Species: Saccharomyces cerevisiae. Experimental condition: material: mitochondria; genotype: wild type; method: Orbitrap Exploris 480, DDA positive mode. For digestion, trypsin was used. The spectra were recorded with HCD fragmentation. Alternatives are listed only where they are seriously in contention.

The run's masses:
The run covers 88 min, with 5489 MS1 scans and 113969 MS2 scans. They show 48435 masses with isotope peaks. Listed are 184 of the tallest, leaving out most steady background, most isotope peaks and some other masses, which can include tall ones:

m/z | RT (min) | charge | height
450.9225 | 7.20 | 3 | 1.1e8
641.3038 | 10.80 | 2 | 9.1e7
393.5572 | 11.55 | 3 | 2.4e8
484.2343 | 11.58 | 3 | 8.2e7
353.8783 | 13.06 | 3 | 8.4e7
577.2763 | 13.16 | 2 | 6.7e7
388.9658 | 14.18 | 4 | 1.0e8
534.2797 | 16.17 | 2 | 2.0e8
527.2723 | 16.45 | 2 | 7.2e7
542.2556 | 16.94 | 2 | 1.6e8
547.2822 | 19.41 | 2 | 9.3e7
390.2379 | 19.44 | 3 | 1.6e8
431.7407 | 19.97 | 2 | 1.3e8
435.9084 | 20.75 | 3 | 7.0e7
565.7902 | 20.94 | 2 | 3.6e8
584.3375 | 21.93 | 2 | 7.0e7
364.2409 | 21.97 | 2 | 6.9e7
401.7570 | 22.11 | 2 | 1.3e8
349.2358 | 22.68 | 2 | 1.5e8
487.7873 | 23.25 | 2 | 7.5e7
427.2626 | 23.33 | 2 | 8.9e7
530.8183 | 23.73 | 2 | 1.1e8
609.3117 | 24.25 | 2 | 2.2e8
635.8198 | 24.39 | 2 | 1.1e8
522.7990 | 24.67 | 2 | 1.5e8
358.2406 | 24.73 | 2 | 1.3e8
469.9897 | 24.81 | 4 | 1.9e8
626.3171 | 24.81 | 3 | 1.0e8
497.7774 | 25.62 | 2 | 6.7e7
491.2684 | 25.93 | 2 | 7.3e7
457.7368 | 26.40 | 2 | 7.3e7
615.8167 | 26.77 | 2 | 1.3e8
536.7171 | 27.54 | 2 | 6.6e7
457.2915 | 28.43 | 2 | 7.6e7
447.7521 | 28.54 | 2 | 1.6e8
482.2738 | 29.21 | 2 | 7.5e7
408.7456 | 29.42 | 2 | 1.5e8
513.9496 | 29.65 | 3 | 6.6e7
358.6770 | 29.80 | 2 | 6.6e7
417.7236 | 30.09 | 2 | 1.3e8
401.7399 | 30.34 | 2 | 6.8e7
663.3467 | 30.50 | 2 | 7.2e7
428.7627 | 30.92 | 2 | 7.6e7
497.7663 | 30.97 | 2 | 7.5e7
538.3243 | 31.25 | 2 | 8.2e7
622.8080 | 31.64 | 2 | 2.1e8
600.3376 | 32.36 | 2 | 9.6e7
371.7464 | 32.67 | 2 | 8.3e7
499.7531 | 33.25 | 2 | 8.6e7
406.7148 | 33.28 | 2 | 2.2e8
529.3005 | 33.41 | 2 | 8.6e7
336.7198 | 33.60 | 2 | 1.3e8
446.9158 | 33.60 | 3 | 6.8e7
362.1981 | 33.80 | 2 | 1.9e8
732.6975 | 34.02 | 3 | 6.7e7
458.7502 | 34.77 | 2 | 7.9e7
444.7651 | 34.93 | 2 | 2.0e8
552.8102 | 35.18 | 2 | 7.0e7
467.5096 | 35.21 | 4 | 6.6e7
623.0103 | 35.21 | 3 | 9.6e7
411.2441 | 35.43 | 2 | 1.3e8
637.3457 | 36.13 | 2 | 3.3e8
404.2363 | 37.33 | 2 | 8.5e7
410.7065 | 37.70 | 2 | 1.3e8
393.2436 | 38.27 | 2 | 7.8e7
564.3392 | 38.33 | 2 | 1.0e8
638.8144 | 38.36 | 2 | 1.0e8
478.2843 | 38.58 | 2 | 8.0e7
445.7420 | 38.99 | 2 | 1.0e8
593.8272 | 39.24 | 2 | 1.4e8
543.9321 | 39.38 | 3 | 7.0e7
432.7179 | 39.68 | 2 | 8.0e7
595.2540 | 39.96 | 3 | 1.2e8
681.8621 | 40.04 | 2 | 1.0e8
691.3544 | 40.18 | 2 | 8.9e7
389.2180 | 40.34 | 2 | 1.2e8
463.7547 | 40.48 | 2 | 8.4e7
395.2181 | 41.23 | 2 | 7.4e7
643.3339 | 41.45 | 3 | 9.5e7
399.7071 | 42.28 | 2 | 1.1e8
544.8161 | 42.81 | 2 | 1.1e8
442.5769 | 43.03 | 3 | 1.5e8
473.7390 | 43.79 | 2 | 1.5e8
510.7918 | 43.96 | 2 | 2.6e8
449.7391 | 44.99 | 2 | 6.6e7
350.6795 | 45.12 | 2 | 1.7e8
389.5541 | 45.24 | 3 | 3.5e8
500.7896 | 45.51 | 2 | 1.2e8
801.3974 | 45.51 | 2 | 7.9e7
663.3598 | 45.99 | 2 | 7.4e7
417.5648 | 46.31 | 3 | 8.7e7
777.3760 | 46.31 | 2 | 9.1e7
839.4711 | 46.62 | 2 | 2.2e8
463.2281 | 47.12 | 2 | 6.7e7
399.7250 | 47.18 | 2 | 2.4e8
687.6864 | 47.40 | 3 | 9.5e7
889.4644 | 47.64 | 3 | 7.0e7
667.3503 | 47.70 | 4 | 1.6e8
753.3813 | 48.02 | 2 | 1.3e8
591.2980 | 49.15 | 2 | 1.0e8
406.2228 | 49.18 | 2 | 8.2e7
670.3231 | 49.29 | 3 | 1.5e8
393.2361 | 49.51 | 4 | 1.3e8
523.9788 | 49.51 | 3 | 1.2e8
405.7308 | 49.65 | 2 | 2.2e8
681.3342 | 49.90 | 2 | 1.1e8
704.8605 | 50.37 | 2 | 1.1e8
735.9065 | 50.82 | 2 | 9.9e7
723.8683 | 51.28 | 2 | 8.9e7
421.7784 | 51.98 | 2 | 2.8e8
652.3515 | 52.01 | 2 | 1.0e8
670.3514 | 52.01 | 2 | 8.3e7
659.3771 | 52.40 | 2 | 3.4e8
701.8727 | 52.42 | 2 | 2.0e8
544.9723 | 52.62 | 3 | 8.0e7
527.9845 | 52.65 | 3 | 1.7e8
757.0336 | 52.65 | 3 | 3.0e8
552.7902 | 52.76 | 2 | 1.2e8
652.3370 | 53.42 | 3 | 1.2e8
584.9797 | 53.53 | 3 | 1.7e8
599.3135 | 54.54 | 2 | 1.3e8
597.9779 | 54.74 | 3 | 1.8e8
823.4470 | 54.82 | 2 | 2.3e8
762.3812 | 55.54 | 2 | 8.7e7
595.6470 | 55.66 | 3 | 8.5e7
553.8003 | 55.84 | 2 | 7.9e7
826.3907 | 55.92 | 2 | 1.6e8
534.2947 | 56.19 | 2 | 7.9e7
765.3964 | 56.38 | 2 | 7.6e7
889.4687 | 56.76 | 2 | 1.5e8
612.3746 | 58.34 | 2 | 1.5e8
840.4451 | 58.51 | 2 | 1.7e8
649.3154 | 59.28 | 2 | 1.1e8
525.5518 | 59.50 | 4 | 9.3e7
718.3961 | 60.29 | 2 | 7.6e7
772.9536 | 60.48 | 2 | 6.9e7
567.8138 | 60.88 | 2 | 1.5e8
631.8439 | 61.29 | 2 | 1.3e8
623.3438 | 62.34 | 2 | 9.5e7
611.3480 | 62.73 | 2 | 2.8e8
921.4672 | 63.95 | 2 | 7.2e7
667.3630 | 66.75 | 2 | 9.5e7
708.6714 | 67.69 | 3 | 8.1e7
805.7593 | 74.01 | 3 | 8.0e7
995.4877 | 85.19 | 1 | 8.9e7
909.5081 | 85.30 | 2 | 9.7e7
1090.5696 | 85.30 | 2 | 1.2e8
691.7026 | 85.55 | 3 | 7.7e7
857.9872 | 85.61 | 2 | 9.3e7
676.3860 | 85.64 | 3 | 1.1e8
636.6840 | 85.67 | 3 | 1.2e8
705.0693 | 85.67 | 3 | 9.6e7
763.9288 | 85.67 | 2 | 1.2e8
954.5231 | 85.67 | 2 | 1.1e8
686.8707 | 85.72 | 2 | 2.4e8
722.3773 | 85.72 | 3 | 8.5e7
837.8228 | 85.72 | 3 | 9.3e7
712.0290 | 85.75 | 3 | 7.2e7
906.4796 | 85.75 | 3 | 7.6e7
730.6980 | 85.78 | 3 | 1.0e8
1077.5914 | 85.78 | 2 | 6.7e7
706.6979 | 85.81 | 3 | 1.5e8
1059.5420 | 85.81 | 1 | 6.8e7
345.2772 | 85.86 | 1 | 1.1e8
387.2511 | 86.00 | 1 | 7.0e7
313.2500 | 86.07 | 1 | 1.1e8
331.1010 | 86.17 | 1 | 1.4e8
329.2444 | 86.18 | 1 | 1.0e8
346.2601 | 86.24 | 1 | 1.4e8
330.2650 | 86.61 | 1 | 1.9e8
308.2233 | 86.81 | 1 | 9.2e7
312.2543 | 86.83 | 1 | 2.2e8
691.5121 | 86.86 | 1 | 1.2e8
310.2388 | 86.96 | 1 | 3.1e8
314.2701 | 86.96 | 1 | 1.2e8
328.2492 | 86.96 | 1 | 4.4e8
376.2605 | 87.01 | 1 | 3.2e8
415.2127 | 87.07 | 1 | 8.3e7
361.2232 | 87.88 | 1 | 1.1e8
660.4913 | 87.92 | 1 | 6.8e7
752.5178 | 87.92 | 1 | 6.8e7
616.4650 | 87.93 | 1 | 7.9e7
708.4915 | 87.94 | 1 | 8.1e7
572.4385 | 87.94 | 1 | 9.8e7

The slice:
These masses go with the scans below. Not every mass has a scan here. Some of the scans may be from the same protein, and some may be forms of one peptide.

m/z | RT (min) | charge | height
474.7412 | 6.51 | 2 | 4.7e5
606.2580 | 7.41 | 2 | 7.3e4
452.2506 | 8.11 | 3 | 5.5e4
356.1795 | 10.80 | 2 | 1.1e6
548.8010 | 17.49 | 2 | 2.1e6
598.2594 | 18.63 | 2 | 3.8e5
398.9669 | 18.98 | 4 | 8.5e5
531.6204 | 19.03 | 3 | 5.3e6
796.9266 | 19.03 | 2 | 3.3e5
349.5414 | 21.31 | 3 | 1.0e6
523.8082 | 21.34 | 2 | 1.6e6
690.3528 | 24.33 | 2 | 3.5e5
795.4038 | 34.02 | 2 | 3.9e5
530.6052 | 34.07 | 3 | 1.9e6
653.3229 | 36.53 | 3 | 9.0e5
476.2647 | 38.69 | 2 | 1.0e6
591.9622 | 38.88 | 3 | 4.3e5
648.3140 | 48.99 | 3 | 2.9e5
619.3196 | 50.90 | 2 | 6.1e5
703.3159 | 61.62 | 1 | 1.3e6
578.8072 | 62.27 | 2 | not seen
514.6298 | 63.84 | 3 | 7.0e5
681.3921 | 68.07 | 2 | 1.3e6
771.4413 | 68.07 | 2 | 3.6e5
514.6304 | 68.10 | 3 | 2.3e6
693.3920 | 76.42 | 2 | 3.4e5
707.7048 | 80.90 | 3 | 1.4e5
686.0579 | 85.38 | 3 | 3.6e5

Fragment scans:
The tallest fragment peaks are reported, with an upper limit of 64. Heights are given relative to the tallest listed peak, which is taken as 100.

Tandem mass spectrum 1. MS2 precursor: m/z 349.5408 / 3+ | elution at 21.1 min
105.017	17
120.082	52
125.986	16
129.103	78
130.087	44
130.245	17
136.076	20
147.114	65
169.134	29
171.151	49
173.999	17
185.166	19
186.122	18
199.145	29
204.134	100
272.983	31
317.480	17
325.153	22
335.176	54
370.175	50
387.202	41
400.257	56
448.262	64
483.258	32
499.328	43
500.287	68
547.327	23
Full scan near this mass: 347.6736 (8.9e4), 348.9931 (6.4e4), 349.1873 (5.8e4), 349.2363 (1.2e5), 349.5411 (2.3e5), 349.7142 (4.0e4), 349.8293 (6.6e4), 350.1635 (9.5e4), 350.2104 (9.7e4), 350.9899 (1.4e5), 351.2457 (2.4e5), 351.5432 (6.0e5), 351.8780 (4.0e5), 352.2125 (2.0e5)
Matched peaks: 129.10 [y1-H2O], 130.09 [y1-NH3], 147.11 [y1], 186.12 [b2], 204.13 [y2], 335.18 [y3], 370.18 [b4-NH3], 387.20 [b4], 448.26 [y4], 483.26 [b5-NH3], 500.29 [b5], 547.33 [y5]
Candidate: KGSNLVLMGK
Match probability: 99%
Runners-up: nothing close
Protein: Probable electron transfer flavoprotein subunit beta (CIR1, P42940)

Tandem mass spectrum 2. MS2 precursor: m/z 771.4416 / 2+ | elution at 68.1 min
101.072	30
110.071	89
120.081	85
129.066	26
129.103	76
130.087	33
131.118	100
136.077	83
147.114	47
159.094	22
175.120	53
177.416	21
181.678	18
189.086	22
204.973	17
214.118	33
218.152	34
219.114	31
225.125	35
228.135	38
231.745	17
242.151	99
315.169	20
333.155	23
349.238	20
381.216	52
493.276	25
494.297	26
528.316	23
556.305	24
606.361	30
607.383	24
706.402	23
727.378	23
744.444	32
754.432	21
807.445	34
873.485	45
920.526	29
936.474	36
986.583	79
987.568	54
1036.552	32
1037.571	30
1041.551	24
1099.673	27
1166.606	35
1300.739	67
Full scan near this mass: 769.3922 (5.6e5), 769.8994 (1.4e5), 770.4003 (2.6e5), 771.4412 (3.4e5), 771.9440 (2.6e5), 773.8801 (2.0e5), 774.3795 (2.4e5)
Matched peaks: 101.07 [immonium Q], 110.07 [immonium H], 129.10 [y1-H2O], 130.09 [y1-NH3], 136.08 [immonium Y], 147.11 [y1], 218.15 [y2], 225.13 [b2-NH3], 228.14 [internal NI], 242.15 [b2], 315.17 [internal SNI], 381.22 [y3], 493.28 [internal ILEH], 494.30 [y4], 528.32 [a5], 556.31 [b5], 607.38 [y5], 744.44 [y6], 873.49 [y7], 986.58 [y8], 1099.67 [y9], 1300.74 [y11]
Candidate: LQSNILEHLLYAK
Match probability: 99%
Runners-up: nothing close
Protein: Mitochondrial RNA-splicing protein MRS1 (MRS1, P07266)

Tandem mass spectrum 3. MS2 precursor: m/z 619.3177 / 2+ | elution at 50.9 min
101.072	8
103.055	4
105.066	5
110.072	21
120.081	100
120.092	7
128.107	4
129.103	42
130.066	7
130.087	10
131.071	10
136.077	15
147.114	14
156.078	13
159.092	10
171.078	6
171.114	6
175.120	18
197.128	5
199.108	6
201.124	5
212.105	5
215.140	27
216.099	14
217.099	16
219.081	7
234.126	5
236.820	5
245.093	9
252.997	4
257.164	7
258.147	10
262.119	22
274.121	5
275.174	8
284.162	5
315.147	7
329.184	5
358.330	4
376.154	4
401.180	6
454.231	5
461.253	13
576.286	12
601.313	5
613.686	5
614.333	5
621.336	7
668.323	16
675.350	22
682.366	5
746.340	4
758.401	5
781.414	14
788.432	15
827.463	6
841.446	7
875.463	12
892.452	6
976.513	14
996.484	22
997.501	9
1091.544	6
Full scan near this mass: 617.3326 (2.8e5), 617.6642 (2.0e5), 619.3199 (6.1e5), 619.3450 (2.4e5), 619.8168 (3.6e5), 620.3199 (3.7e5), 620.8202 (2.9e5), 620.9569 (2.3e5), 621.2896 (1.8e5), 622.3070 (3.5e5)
Matched peaks: 101.07 [immonium Q], 120.08 [immonium F], 129.10 [y1-H2O], 130.09 [y1-NH3], 147.11 [y1], 159.09 [immonium W], 234.13 [a2], 245.09 [b2-NH3], 257.16 [y2-H2O], 258.15 [y2-NH3], 262.12 [b2], 275.17 [y2], 461.25 [y3], 576.29 [y4], 675.35 [y5], 788.43 [y6], 875.46 [y7], 976.51 [y8]
Candidate: FNTSLVDWQK
Match probability: 99%
Runners-up: nothing close
Protein: Mitochondrial RNA-splicing protein MRS1 (MRS1, P07266)

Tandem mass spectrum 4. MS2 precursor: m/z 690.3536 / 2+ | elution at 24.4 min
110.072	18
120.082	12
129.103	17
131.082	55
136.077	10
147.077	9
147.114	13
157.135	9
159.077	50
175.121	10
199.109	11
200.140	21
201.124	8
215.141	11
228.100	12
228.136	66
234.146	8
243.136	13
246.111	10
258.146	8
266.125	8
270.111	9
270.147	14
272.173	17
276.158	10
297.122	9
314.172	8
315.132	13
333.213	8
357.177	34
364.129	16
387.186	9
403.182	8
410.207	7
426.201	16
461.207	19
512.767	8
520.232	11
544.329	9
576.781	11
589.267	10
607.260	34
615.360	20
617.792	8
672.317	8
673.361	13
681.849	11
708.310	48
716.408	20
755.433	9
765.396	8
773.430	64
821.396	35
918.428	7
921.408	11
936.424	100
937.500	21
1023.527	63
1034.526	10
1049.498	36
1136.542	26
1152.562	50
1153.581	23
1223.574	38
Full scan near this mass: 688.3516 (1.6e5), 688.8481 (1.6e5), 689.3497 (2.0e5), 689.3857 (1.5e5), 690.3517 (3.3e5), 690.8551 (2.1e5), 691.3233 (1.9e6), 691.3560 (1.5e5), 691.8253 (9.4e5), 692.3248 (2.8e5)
Matched peaks: 136.08 [immonium Y], 175.12 [y1], 200.14 [a2], 228.14 [b2], 272.17 [y2], 357.18 [b3], 426.20 [b4-H2O], 544.33 [y5], 576.78 [y11 2+], 589.27 [b5-H2O], 615.36 [y6], 681.85 [p-NH3 2+], 716.41 [y7], 773.43 [y8], 1023.53 [y10], 1152.56 [y11]
Candidate: [+43.0058]-AIESYGTASGKPR
Match probability: 75%
Runners-up: nothing close
Protein: Peptidyl-prolyl cis-trans isomerase C, mitochondrial (CPR3, P25719), if the peptide is right

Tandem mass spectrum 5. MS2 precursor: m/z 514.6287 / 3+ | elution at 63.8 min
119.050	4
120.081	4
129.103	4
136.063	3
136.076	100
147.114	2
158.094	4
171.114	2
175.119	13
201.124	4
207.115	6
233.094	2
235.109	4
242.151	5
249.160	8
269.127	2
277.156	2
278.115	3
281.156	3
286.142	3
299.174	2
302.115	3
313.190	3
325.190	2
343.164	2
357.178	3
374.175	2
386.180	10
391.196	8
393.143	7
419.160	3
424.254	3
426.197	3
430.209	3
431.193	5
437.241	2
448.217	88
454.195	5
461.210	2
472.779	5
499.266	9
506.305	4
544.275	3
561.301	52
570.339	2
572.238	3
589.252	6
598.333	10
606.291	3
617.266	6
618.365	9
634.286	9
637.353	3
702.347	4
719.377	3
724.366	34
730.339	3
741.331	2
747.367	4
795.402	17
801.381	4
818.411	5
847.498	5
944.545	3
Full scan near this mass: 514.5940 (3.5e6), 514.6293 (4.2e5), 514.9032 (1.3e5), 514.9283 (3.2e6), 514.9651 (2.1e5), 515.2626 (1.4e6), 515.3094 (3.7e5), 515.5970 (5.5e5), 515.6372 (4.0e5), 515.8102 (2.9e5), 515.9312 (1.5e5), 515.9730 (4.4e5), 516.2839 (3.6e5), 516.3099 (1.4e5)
Matched peaks: 120.08 [immonium F], 129.10 [y1-H2O], 147.11 [y1], 386.18 [b3], 424.25 [y7 2+], 472.78 [y8 2+], 499.27 [b4], 570.34 [y10-NH3 2+], 598.33 [b5], 637.35 [y5], 847.50 [y7], 944.55 [y8]
Candidate: RNDIVPPLEIFTK
Match probability: 90%
Runners-up: nothing close
Protein: Ribonuclease P protein component, mitochondrial (RPM2, Q02773)

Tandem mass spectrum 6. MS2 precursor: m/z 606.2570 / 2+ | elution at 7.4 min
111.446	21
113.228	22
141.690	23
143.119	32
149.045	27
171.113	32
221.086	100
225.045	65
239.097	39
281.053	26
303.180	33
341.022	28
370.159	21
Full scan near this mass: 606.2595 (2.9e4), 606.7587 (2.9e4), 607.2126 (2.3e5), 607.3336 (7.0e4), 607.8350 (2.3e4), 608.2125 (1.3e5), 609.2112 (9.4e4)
Matched peaks: 143.12 [a2], 171.11 [b2], 303.18 [y2]
Candidate: VAM[+15.9949]ESEMDQR
Match probability: 35%
Runners-up: VAMESEM[+15.9949]DQR - 25%
The peaks do not settle the modification site.
Protein: Protein MRG3-like (YKL133C, P36066), if the peptide is right

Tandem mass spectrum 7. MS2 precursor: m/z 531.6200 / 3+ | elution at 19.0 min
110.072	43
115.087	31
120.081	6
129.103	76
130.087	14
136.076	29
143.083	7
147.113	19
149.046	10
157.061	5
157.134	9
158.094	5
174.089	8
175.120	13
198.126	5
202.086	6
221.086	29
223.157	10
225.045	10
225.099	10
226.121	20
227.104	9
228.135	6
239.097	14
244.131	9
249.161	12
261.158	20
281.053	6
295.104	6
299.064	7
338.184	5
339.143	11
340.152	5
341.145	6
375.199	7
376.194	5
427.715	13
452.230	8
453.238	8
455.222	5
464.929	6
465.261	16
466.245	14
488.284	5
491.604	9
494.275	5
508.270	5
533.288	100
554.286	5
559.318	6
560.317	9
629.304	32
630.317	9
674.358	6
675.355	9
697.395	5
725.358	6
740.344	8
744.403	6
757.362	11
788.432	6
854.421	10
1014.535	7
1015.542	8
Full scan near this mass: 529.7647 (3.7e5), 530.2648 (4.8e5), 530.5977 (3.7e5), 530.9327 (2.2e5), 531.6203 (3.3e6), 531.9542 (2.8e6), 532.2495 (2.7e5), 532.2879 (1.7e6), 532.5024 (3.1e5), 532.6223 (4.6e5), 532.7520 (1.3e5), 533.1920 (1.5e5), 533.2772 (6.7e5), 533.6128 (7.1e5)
Matched peaks: 110.07 [immonium H], 129.10 [y1-H2O], 130.09 [y1-NH3], 147.11 [y1], 174.09 [a2], 202.09 [b2], 244.13 [y2-NH3], 261.16 [y2], 339.14 [b3], 375.20 [y3], 452.23 [b4], 488.28 [y4], 559.32 [y5], 674.36 [y6]
Candidate: NSHIKPELDALNNK
Match probability: 99%
Runners-up: nothing close
Protein: Mitochondrial inner membrane protein OXA1 (OXA1, P39952)

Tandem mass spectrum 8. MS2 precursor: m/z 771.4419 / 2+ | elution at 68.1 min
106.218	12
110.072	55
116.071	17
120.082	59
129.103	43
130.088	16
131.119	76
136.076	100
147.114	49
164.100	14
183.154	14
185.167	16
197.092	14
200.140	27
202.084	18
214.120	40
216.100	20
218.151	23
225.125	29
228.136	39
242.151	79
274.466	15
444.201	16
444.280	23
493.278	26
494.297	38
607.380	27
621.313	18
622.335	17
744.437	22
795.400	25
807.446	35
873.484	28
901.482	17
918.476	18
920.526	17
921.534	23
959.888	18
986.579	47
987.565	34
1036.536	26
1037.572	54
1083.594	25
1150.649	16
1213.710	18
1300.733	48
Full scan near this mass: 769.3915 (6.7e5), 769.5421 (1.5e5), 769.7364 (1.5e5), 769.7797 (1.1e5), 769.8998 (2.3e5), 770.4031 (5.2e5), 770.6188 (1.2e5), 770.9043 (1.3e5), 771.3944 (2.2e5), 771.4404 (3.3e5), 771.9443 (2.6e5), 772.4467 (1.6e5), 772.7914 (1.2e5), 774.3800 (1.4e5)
Same precursor as scan 2 and at about the same time. Recurring here: scan 2's y1, y2, y4, y5, y6, y7, y8 and y11.
Matched peaks: 110.07 [immonium H], 129.10 [y1-H2O], 130.09 [y1-NH3], 136.08 [immonium Y], 147.11 [y1], 200.14 [y2-H2O], 202.08 [internal SN], 216.10 [internal QS], 218.15 [y2], 225.13 [b2-NH3], 228.14 [internal NI], 242.15 [b2], 493.28 [internal ILEH], 494.30 [y4], 607.38 [y5], 744.44 [y6], 873.48 [y7], 918.48 [b8-NH3], 986.58 [y8], 1213.71 [y10], 1300.73 [y11]
Candidate: LQSNILEHLLYAK
Match probability: 99%
Runners-up: nothing close
Protein: Mitochondrial RNA-splicing protein MRS1 (MRS1, P07266)

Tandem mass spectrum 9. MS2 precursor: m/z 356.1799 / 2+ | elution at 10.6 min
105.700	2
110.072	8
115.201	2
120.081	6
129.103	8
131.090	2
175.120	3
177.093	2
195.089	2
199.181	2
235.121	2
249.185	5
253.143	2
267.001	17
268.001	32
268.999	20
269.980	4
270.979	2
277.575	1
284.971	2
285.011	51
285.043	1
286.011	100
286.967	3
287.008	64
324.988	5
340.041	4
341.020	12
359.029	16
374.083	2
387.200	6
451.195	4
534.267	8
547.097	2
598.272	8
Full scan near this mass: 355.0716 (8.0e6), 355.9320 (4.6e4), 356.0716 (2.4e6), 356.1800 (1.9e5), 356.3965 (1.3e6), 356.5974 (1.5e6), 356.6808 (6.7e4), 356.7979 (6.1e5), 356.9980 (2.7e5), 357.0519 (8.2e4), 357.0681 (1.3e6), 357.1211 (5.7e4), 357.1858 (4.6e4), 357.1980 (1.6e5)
Matched peaks: no assignments
Candidate: no peptide assigned

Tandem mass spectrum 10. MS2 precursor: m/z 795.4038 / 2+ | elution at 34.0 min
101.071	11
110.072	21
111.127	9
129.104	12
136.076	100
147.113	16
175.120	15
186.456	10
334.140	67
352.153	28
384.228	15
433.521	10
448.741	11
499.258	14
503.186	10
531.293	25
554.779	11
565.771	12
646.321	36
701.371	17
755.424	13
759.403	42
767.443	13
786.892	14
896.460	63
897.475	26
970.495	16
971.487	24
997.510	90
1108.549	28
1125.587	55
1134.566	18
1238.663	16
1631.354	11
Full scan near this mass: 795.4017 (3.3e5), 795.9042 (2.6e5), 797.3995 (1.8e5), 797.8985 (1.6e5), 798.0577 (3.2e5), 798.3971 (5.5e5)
Matched peaks: 101.07 [immonium Q], 110.07 [immonium H], 136.08 [immonium Y], 175.12 [y1], 334.14 [b3-H2O], 352.15 [b3], 448.74 [y7 2+], 499.26 [y8 2+], 531.29 [y4], 554.78 [y9-NH3 2+], 646.32 [y5], 701.37 [y11 2+], 759.40 [y6], 786.89 [p-NH3 2+], 896.46 [y7], 997.51 [y8], 1108.55 [y9-NH3], 1125.59 [y9], 1238.66 [y10]
Candidate: STYLQTHIDEINR
Match probability: 99%
Runners-up: nothing close
Protein: Ribonuclease P protein component, mitochondrial (RPM2, Q02773)

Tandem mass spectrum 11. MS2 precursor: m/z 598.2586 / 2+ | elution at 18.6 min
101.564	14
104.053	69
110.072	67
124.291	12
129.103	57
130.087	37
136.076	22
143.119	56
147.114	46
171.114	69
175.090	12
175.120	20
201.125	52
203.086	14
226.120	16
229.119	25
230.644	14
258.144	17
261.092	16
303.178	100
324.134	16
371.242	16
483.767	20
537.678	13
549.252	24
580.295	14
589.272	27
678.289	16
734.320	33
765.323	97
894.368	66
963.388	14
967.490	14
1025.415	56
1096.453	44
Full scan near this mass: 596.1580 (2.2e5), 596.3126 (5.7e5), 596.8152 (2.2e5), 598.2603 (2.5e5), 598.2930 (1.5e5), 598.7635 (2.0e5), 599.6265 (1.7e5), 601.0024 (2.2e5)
Matched peaks: 104.05 [immonium M], 143.12 [a2], 171.11 [b2], 175.09 [internal AM-CO], 175.12 [y1], 203.09 [internal AM], 261.09 [internal ME], 303.18 [y2], 549.25 [y4], 678.29 [y5], 765.32 [y6], 894.37 [y7], 1025.42 [y8], 1096.45 [y9]
Candidate: VAMESEMDQR
Match probability: 99%
Runners-up: nothing close
Protein: Protein MRG3-like (YKL133C, P36066)

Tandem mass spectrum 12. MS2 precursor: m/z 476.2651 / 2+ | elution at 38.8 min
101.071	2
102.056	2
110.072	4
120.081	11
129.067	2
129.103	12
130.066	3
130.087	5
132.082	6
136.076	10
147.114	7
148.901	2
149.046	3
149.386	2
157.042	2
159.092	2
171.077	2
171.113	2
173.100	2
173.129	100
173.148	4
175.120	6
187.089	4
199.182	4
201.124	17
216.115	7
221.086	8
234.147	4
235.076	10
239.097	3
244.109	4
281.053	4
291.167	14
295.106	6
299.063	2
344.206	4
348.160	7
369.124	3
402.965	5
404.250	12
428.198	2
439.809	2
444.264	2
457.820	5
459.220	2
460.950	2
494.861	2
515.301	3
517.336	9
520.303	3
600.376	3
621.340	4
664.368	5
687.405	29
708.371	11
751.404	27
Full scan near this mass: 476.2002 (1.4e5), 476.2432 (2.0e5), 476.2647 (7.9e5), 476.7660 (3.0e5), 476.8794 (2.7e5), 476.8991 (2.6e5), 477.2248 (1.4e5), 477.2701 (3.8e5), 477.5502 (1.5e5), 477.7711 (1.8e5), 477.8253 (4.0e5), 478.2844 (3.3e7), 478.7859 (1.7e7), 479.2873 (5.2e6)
Matched peaks: 129.10 [y1-H2O], 130.09 [y1-NH3], 147.11 [y1], 171.11 [internal LG], 173.13 [a2], 201.12 [b2], 234.15 [y2], 235.08 [internal SM[+15.9949]], 291.17 [y3], 348.16 [internal LSM[+15.9949]], 404.25 [y4], 444.26 [p-CH4SO 2+], 517.34 [y5], 600.38 [y6-CH4SO], 664.37 [y6], 687.41 [y7-CH4SO], 751.40 [y7]
Candidate: SLSM[+15.9949]ILGSK
Match probability: 99%
Runners-up: nothing close
Protein: Mitochondrial RNA-splicing protein MRS1 (MRS1, P07266)

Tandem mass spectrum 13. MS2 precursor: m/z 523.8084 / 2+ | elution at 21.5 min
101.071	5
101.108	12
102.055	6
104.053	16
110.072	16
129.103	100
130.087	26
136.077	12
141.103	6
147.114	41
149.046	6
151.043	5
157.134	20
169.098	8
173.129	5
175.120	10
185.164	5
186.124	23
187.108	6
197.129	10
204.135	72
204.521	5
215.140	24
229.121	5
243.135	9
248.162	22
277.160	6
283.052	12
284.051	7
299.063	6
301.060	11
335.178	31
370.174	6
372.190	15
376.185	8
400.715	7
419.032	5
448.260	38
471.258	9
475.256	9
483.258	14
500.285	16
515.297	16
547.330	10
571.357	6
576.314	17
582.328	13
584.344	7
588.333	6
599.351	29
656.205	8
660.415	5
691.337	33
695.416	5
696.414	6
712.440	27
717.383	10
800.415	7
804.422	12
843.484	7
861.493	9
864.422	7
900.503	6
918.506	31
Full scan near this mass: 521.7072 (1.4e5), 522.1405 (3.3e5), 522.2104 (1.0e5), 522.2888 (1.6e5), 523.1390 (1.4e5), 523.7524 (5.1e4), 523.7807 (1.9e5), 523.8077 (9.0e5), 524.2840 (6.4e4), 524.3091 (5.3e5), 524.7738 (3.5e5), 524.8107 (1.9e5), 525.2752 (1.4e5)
Same neutral mass as scan 1, in a different charge state and at about the same time. Recurring here: scan 1's b2, b5, y1, y2, y3, y4 and y5.
Matched peaks: 101.11 [a1], 104.05 [immonium M], 129.10 [y1-H2O], 130.09 [y1-NH3], 147.11 [y1], 169.10 [b2-NH3], 186.12 [b2], 187.11 [y2-NH3], 204.14 [y2], 335.18 [y3], 370.17 [b4-NH3], 372.19 [internal GSNL], 448.26 [y4], 483.26 [b5-NH3], 500.29 [b5], 515.30 [p-NH3 2+], 547.33 [y5], 571.36 [a6], 582.33 [b6-NH3], 599.35 [b6], 660.42 [y6], 695.42 [b7-NH3], 712.44 [b7], 843.48 [b8], 861.49 [y8], 900.50 [b9], 918.51 [y9]
Candidate: KGSNLVLMGK
Match probability: 99%
Runners-up: nothing close
Protein: Probable electron transfer flavoprotein subunit beta (CIR1, P42940)
Looks chimeric with: ALM[+15.9949]EIVNDK (2+, m/z 524.77): 376.19 [y3], 475.26 [y4], 717.38 [y6], 864.42 [y7]

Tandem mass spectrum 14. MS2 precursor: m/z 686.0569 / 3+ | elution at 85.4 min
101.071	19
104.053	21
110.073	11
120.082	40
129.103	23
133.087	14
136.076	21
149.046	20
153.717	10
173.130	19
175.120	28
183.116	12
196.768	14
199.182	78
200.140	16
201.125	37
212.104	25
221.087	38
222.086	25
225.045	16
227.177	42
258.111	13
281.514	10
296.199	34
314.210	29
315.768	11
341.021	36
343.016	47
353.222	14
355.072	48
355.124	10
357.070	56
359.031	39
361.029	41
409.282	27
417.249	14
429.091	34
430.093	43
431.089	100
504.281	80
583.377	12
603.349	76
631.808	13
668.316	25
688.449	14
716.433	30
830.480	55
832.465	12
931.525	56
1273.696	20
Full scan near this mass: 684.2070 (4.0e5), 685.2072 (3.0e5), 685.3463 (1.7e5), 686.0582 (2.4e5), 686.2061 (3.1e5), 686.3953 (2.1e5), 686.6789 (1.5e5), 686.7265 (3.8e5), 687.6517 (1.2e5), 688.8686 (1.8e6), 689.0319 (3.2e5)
Matched peaks: 104.05 [immonium M], 175.12 [y1], 199.18 [a2], 227.18 [b2], 296.20 [b3-H2O], 314.21 [b3], 409.28 [b4-H2O], 417.25 [y3], 504.28 [y4], 603.35 [y5], 716.43 [y6], 830.48 [y7], 931.53 [y8]
Candidate: IISILGVSPNMTNLVSIER
Match probability: 99%
Runners-up: nothing close
Protein: Mitochondrial RNA-splicing protein MRS1 (MRS1, P07266)

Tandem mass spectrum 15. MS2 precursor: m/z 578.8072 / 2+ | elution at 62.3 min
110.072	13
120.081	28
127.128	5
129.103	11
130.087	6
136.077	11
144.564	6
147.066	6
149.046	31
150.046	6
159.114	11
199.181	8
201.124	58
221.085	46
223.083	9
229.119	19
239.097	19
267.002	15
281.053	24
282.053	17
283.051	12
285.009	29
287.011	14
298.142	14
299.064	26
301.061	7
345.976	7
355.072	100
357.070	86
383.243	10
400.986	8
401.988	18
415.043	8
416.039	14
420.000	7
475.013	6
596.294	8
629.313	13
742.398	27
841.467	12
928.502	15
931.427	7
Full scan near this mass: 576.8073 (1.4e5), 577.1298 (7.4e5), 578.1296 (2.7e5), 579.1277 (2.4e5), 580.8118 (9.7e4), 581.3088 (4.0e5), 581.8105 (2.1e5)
Matched peaks: no assignments
Candidate: unknown

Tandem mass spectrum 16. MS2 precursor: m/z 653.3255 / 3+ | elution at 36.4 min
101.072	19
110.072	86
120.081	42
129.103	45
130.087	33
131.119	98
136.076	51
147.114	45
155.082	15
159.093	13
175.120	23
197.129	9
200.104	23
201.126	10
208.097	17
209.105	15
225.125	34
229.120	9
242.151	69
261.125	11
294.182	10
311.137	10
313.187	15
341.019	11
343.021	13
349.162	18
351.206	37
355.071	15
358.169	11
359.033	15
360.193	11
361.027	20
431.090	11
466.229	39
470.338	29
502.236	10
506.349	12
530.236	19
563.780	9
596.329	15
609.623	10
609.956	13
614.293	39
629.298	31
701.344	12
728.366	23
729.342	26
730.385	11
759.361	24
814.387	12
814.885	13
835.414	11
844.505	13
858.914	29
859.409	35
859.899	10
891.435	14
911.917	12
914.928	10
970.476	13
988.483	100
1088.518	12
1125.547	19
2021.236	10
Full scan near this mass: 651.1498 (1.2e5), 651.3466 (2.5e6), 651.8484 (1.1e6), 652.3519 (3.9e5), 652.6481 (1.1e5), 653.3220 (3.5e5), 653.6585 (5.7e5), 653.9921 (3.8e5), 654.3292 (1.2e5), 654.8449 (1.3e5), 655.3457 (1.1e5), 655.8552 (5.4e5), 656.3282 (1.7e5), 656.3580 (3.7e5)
Matched peaks: 101.07 [immonium Q], 110.07 [immonium H], 120.08 [immonium F], 129.10 [y1-H2O], 130.09 [y1-NH3], 136.08 [immonium Y], 147.11 [y1], 200.10 [internal QA], 209.11 [internal AH], 225.13 [b2-NH3], 242.15 [b2], 261.13 [internal PY], 294.18 [y2], 313.19 [b3], 351.21 [y3], 360.19 [internal PYV], 466.23 [y4], 629.30 [y5], 728.37 [y6], 759.36 [y13 2+], 814.39 [y14-H2O 2+], 814.89 [y14-NH3 2+], 858.91 [y15 2+], 859.41 [y15 2+ 13C], 891.44 [y7], 970.48 [b9], 988.48 [y8], 1125.55 [y9]
Candidate: LQAQGTYAHPYVYN[+0.9840]GFK
Match probability: 99%
Runners-up: nothing close
Protein: Suppressor of aac2 lethality (SAL1, A6ZRZ7)

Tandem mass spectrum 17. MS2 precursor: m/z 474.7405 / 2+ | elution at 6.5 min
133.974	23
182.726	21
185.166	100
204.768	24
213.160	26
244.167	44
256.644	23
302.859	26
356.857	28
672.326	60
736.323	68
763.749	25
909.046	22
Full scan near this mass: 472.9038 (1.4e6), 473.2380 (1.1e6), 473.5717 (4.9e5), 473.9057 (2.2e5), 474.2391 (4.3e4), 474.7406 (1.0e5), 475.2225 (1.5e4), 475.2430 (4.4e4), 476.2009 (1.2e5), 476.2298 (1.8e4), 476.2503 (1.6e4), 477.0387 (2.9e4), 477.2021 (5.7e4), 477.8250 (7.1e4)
Matched peaks: 185.17 [a2], 213.16 [b2], 244.17 [y2], 736.32 [y6]
Candidate: IVSM[+15.9949]EEPK
Match probability: 90%
Runners-up: nothing close
Protein: Probable electron transfer flavoprotein subunit beta (CIR1, P42940)

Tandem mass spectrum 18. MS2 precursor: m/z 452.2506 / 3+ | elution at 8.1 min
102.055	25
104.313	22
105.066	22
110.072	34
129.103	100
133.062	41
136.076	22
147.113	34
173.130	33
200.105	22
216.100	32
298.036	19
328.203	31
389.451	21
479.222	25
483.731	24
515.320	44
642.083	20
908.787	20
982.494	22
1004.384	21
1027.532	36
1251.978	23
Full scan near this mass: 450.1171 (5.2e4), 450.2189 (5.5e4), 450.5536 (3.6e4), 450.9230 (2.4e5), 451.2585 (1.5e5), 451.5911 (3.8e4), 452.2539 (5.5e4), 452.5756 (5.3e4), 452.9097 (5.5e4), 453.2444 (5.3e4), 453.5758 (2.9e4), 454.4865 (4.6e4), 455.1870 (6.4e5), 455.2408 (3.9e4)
Matched peaks: no assignments
Candidate: unknown

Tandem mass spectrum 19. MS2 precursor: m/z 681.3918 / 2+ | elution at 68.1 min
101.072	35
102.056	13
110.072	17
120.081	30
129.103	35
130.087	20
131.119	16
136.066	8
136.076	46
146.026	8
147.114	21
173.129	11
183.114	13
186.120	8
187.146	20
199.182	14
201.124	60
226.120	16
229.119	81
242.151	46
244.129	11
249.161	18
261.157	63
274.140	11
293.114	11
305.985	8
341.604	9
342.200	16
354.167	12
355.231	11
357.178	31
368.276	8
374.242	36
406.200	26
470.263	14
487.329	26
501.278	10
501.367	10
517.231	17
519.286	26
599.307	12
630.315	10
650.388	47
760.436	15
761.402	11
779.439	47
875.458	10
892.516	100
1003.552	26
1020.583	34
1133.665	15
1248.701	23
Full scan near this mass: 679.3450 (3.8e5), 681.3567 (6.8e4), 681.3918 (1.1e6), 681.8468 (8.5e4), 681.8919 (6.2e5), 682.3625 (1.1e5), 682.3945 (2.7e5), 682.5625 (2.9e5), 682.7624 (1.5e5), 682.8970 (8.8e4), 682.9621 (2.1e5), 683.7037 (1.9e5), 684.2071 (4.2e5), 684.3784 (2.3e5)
Matched peaks: 101.07 [immonium Q], 102.06 [immonium E], 129.10 [y1-H2O], 130.09 [y1-NH3], 136.08 [immonium Y], 147.11 [y1], 201.12 [a2], 229.12 [b2], 242.15 [internal IQ], 244.13 [y2-NH3], 261.16 [y2], 293.11 [internal EY], 342.20 [b3], 357.18 [internal DIQ], 374.24 [y3], 406.20 [internal LEY], 470.26 [b4], 487.33 [y4], 519.29 [internal LEYL], 650.39 [y5], 779.44 [y6], 875.46 [b7], 892.52 [y7], 1003.55 [y8-NH3], 1020.58 [y8], 1133.67 [y9], 1248.70 [y10]
Candidate: IDIQLEYLINK
Match probability: 99%
Runners-up: nothing close
Protein: Ribonuclease P protein component, mitochondrial (RPM2, Q02773)

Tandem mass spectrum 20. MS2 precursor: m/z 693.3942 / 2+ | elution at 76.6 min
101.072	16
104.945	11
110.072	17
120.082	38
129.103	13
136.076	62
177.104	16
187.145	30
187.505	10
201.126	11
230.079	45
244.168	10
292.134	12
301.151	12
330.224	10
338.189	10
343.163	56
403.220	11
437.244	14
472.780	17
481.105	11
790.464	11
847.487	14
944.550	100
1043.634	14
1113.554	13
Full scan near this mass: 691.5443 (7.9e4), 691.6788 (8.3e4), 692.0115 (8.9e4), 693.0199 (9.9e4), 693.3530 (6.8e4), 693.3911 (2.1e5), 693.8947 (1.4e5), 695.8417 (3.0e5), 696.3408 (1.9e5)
Relative to scan 5, this peptide measures about 156.09 Da lighter. The peaks in common include that scan's y7, y8 and y8 2+.
Matched peaks: 120.08 [immonium F], 129.10 [y1-H2O], 230.08 [b2], 343.16 [b3], 437.24 [internal PPLE], 472.78 [y8 2+], 847.49 [y7], 944.55 [y8], 1043.63 [y9]
Candidate: NDIVPPLEIFTK
Match probability: 90%
Runners-up: nothing close
Protein: Ribonuclease P protein component, mitochondrial (RPM2, Q02773)

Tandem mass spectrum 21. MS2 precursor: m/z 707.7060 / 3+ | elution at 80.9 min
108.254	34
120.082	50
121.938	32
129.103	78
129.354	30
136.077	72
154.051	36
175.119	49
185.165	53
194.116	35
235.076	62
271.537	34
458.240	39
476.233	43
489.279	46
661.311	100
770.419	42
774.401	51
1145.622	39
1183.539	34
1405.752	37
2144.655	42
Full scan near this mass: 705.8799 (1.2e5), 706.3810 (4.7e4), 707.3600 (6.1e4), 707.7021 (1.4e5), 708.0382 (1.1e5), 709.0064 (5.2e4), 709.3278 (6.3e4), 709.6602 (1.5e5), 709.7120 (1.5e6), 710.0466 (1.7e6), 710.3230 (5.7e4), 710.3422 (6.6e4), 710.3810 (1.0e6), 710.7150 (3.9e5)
Matched peaks: no assignments
Candidate: no reliable match

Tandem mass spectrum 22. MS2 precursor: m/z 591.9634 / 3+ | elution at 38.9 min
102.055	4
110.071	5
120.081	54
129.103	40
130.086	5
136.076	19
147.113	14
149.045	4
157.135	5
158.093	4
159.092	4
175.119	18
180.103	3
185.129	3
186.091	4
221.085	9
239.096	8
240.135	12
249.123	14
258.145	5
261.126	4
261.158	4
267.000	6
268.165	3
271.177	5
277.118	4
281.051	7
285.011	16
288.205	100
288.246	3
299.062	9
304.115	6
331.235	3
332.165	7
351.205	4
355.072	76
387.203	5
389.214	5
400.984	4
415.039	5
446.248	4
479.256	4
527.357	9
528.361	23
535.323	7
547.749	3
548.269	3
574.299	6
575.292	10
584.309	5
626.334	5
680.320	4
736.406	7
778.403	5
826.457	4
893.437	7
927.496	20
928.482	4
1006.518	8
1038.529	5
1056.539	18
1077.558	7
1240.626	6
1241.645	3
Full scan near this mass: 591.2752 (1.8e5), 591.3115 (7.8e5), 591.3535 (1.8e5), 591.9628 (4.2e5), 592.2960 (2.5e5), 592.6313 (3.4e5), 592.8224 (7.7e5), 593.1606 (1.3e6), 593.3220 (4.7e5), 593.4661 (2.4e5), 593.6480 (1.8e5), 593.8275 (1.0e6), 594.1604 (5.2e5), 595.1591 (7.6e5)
Matched peaks: 102.06 [immonium E], 120.08 [immonium F], 129.10 [y1-H2O], 130.09 [y1-NH3], 136.08 [immonium Y], 147.11 [y1], 249.12 [a2], 268.17 [y4 2+], 277.12 [b2], 535.32 [y4], 778.40 [y6], 893.44 [y7], 1006.52 [y8], 1077.56 [y9], 1240.63 [y10]
Candidate: FEGSLYAIDNEPYKK
Match probability: 99%
Runners-up: nothing close
Protein: Protein MRG3-like (YKL133C, P36066)
Looks chimeric with: KETSLFQGFK (2+, m/z 592.82): 258.15 [b2], 351.21 [y3], 626.33 [y5], 927.50 [y8], 1038.53 [b9], 1056.54 [y9]

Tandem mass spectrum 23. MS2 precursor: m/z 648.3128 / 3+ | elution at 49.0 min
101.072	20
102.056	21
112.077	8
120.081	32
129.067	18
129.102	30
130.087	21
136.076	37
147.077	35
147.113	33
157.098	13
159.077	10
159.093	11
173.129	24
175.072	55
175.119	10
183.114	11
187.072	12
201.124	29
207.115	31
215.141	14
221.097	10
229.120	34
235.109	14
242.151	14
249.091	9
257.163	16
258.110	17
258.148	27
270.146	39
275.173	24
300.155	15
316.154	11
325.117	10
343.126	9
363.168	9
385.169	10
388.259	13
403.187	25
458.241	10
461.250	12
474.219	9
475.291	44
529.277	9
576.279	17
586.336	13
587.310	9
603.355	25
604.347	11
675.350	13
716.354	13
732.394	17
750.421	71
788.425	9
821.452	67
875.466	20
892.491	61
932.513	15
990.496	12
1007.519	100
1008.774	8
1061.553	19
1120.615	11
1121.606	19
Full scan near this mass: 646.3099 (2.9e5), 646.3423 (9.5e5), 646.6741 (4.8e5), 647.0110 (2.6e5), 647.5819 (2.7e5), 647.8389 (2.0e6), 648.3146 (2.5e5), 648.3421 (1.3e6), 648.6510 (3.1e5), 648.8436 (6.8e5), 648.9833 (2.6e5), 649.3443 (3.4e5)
Against scan 3, the neutral mass is about 705.30 Da heavier. Shared peaks include that scan's y1, y2, y3, y4, y5 and y7.
Matched peaks: 101.07 [immonium Q], 120.08 [immonium F], 129.10 [y1-H2O], 130.09 [y1-NH3], 147.11 [y1], 159.09 [immonium W], 221.10 [a2], 249.09 [b2], 257.16 [y2-H2O], 258.15 [y2-NH3], 275.17 [y2], 461.25 [y3], 576.28 [y4], 675.35 [y5], 875.47 [y7]
Candidate: M[+15.9949]TVDDKFNTSLVDWQK
Match probability: 99%
Runners-up: nothing close
Protein: Mitochondrial RNA-splicing protein MRS1 (MRS1, P07266)

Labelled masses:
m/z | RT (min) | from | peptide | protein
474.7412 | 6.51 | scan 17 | IVSM[+15.9949]EEPK | CIR1
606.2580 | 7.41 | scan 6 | VAM[+15.9949]ESEMDQR (only a guess) | YKL133C, if the peptide is right
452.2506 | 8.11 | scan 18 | unknown | -
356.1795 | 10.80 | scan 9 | unknown | -
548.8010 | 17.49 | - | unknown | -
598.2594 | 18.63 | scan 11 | VAMESEMDQR | YKL133C
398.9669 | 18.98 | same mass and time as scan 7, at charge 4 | NSHIKPELDALNNK | OXA1
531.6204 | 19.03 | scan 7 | NSHIKPELDALNNK | OXA1
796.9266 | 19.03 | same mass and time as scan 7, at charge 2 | NSHIKPELDALNNK | OXA1
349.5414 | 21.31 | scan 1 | KGSNLVLMGK | CIR1
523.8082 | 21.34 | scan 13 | KGSNLVLMGK | CIR1
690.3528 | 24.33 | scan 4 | [+43.0058]-AIESYGTASGKPR (uncertain) | CPR3, if the peptide is right
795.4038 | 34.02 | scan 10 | STYLQTHIDEINR | RPM2
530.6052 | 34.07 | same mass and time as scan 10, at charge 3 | STYLQTHIDEINR | RPM2
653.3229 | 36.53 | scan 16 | LQAQGTYAHPYVYN[+0.9840]GFK | SAL1
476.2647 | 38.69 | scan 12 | SLSM[+15.9949]ILGSK | MRS1
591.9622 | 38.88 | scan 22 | FEGSLYAIDNEPYKK | YKL133C
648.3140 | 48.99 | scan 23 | M[+15.9949]TVDDKFNTSLVDWQK | MRS1
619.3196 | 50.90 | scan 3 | FNTSLVDWQK | MRS1
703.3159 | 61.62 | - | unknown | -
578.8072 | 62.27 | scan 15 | unknown | -
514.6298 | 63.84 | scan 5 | RNDIVPPLEIFTK | RPM2
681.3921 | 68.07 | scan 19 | IDIQLEYLINK | RPM2
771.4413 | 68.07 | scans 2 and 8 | LQSNILEHLLYAK | MRS1
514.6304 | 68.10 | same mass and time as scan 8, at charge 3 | LQSNILEHLLYAK | MRS1
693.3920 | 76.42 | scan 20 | NDIVPPLEIFTK | RPM2
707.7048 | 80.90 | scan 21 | unknown | -
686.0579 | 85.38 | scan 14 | IISILGVSPNMTNLVSIER | MRS1

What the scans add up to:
- Scans 1, 13 and 17: 2 peptides of Probable electron transfer flavoprotein subunit beta (CIR1, P42940). These scans cover residues 118-127 and 230-237 of its 261 residues.
- Scans 2, 3, 8, 12, 14 and 23: 5 peptides of Mitochondrial RNA-splicing protein MRS1 (MRS1, P07266). These scans cover residues 28-36, 88-103, 132-150 and 162-174 of its 363 residues.
- Scans 5, 10, 19 and 20: 4 peptides of Ribonuclease P protein component, mitochondrial (RPM2, Q02773). These scans cover residues 184-196, 215-227 and 957-967 of its 1202 residues.
- Scans 11 and 22: 2 peptides of Protein MRG3-like (YKL133C, P36066). These scans cover residues 339-353 and 394-403 of its 463 residues. Scan 6 may belong here too.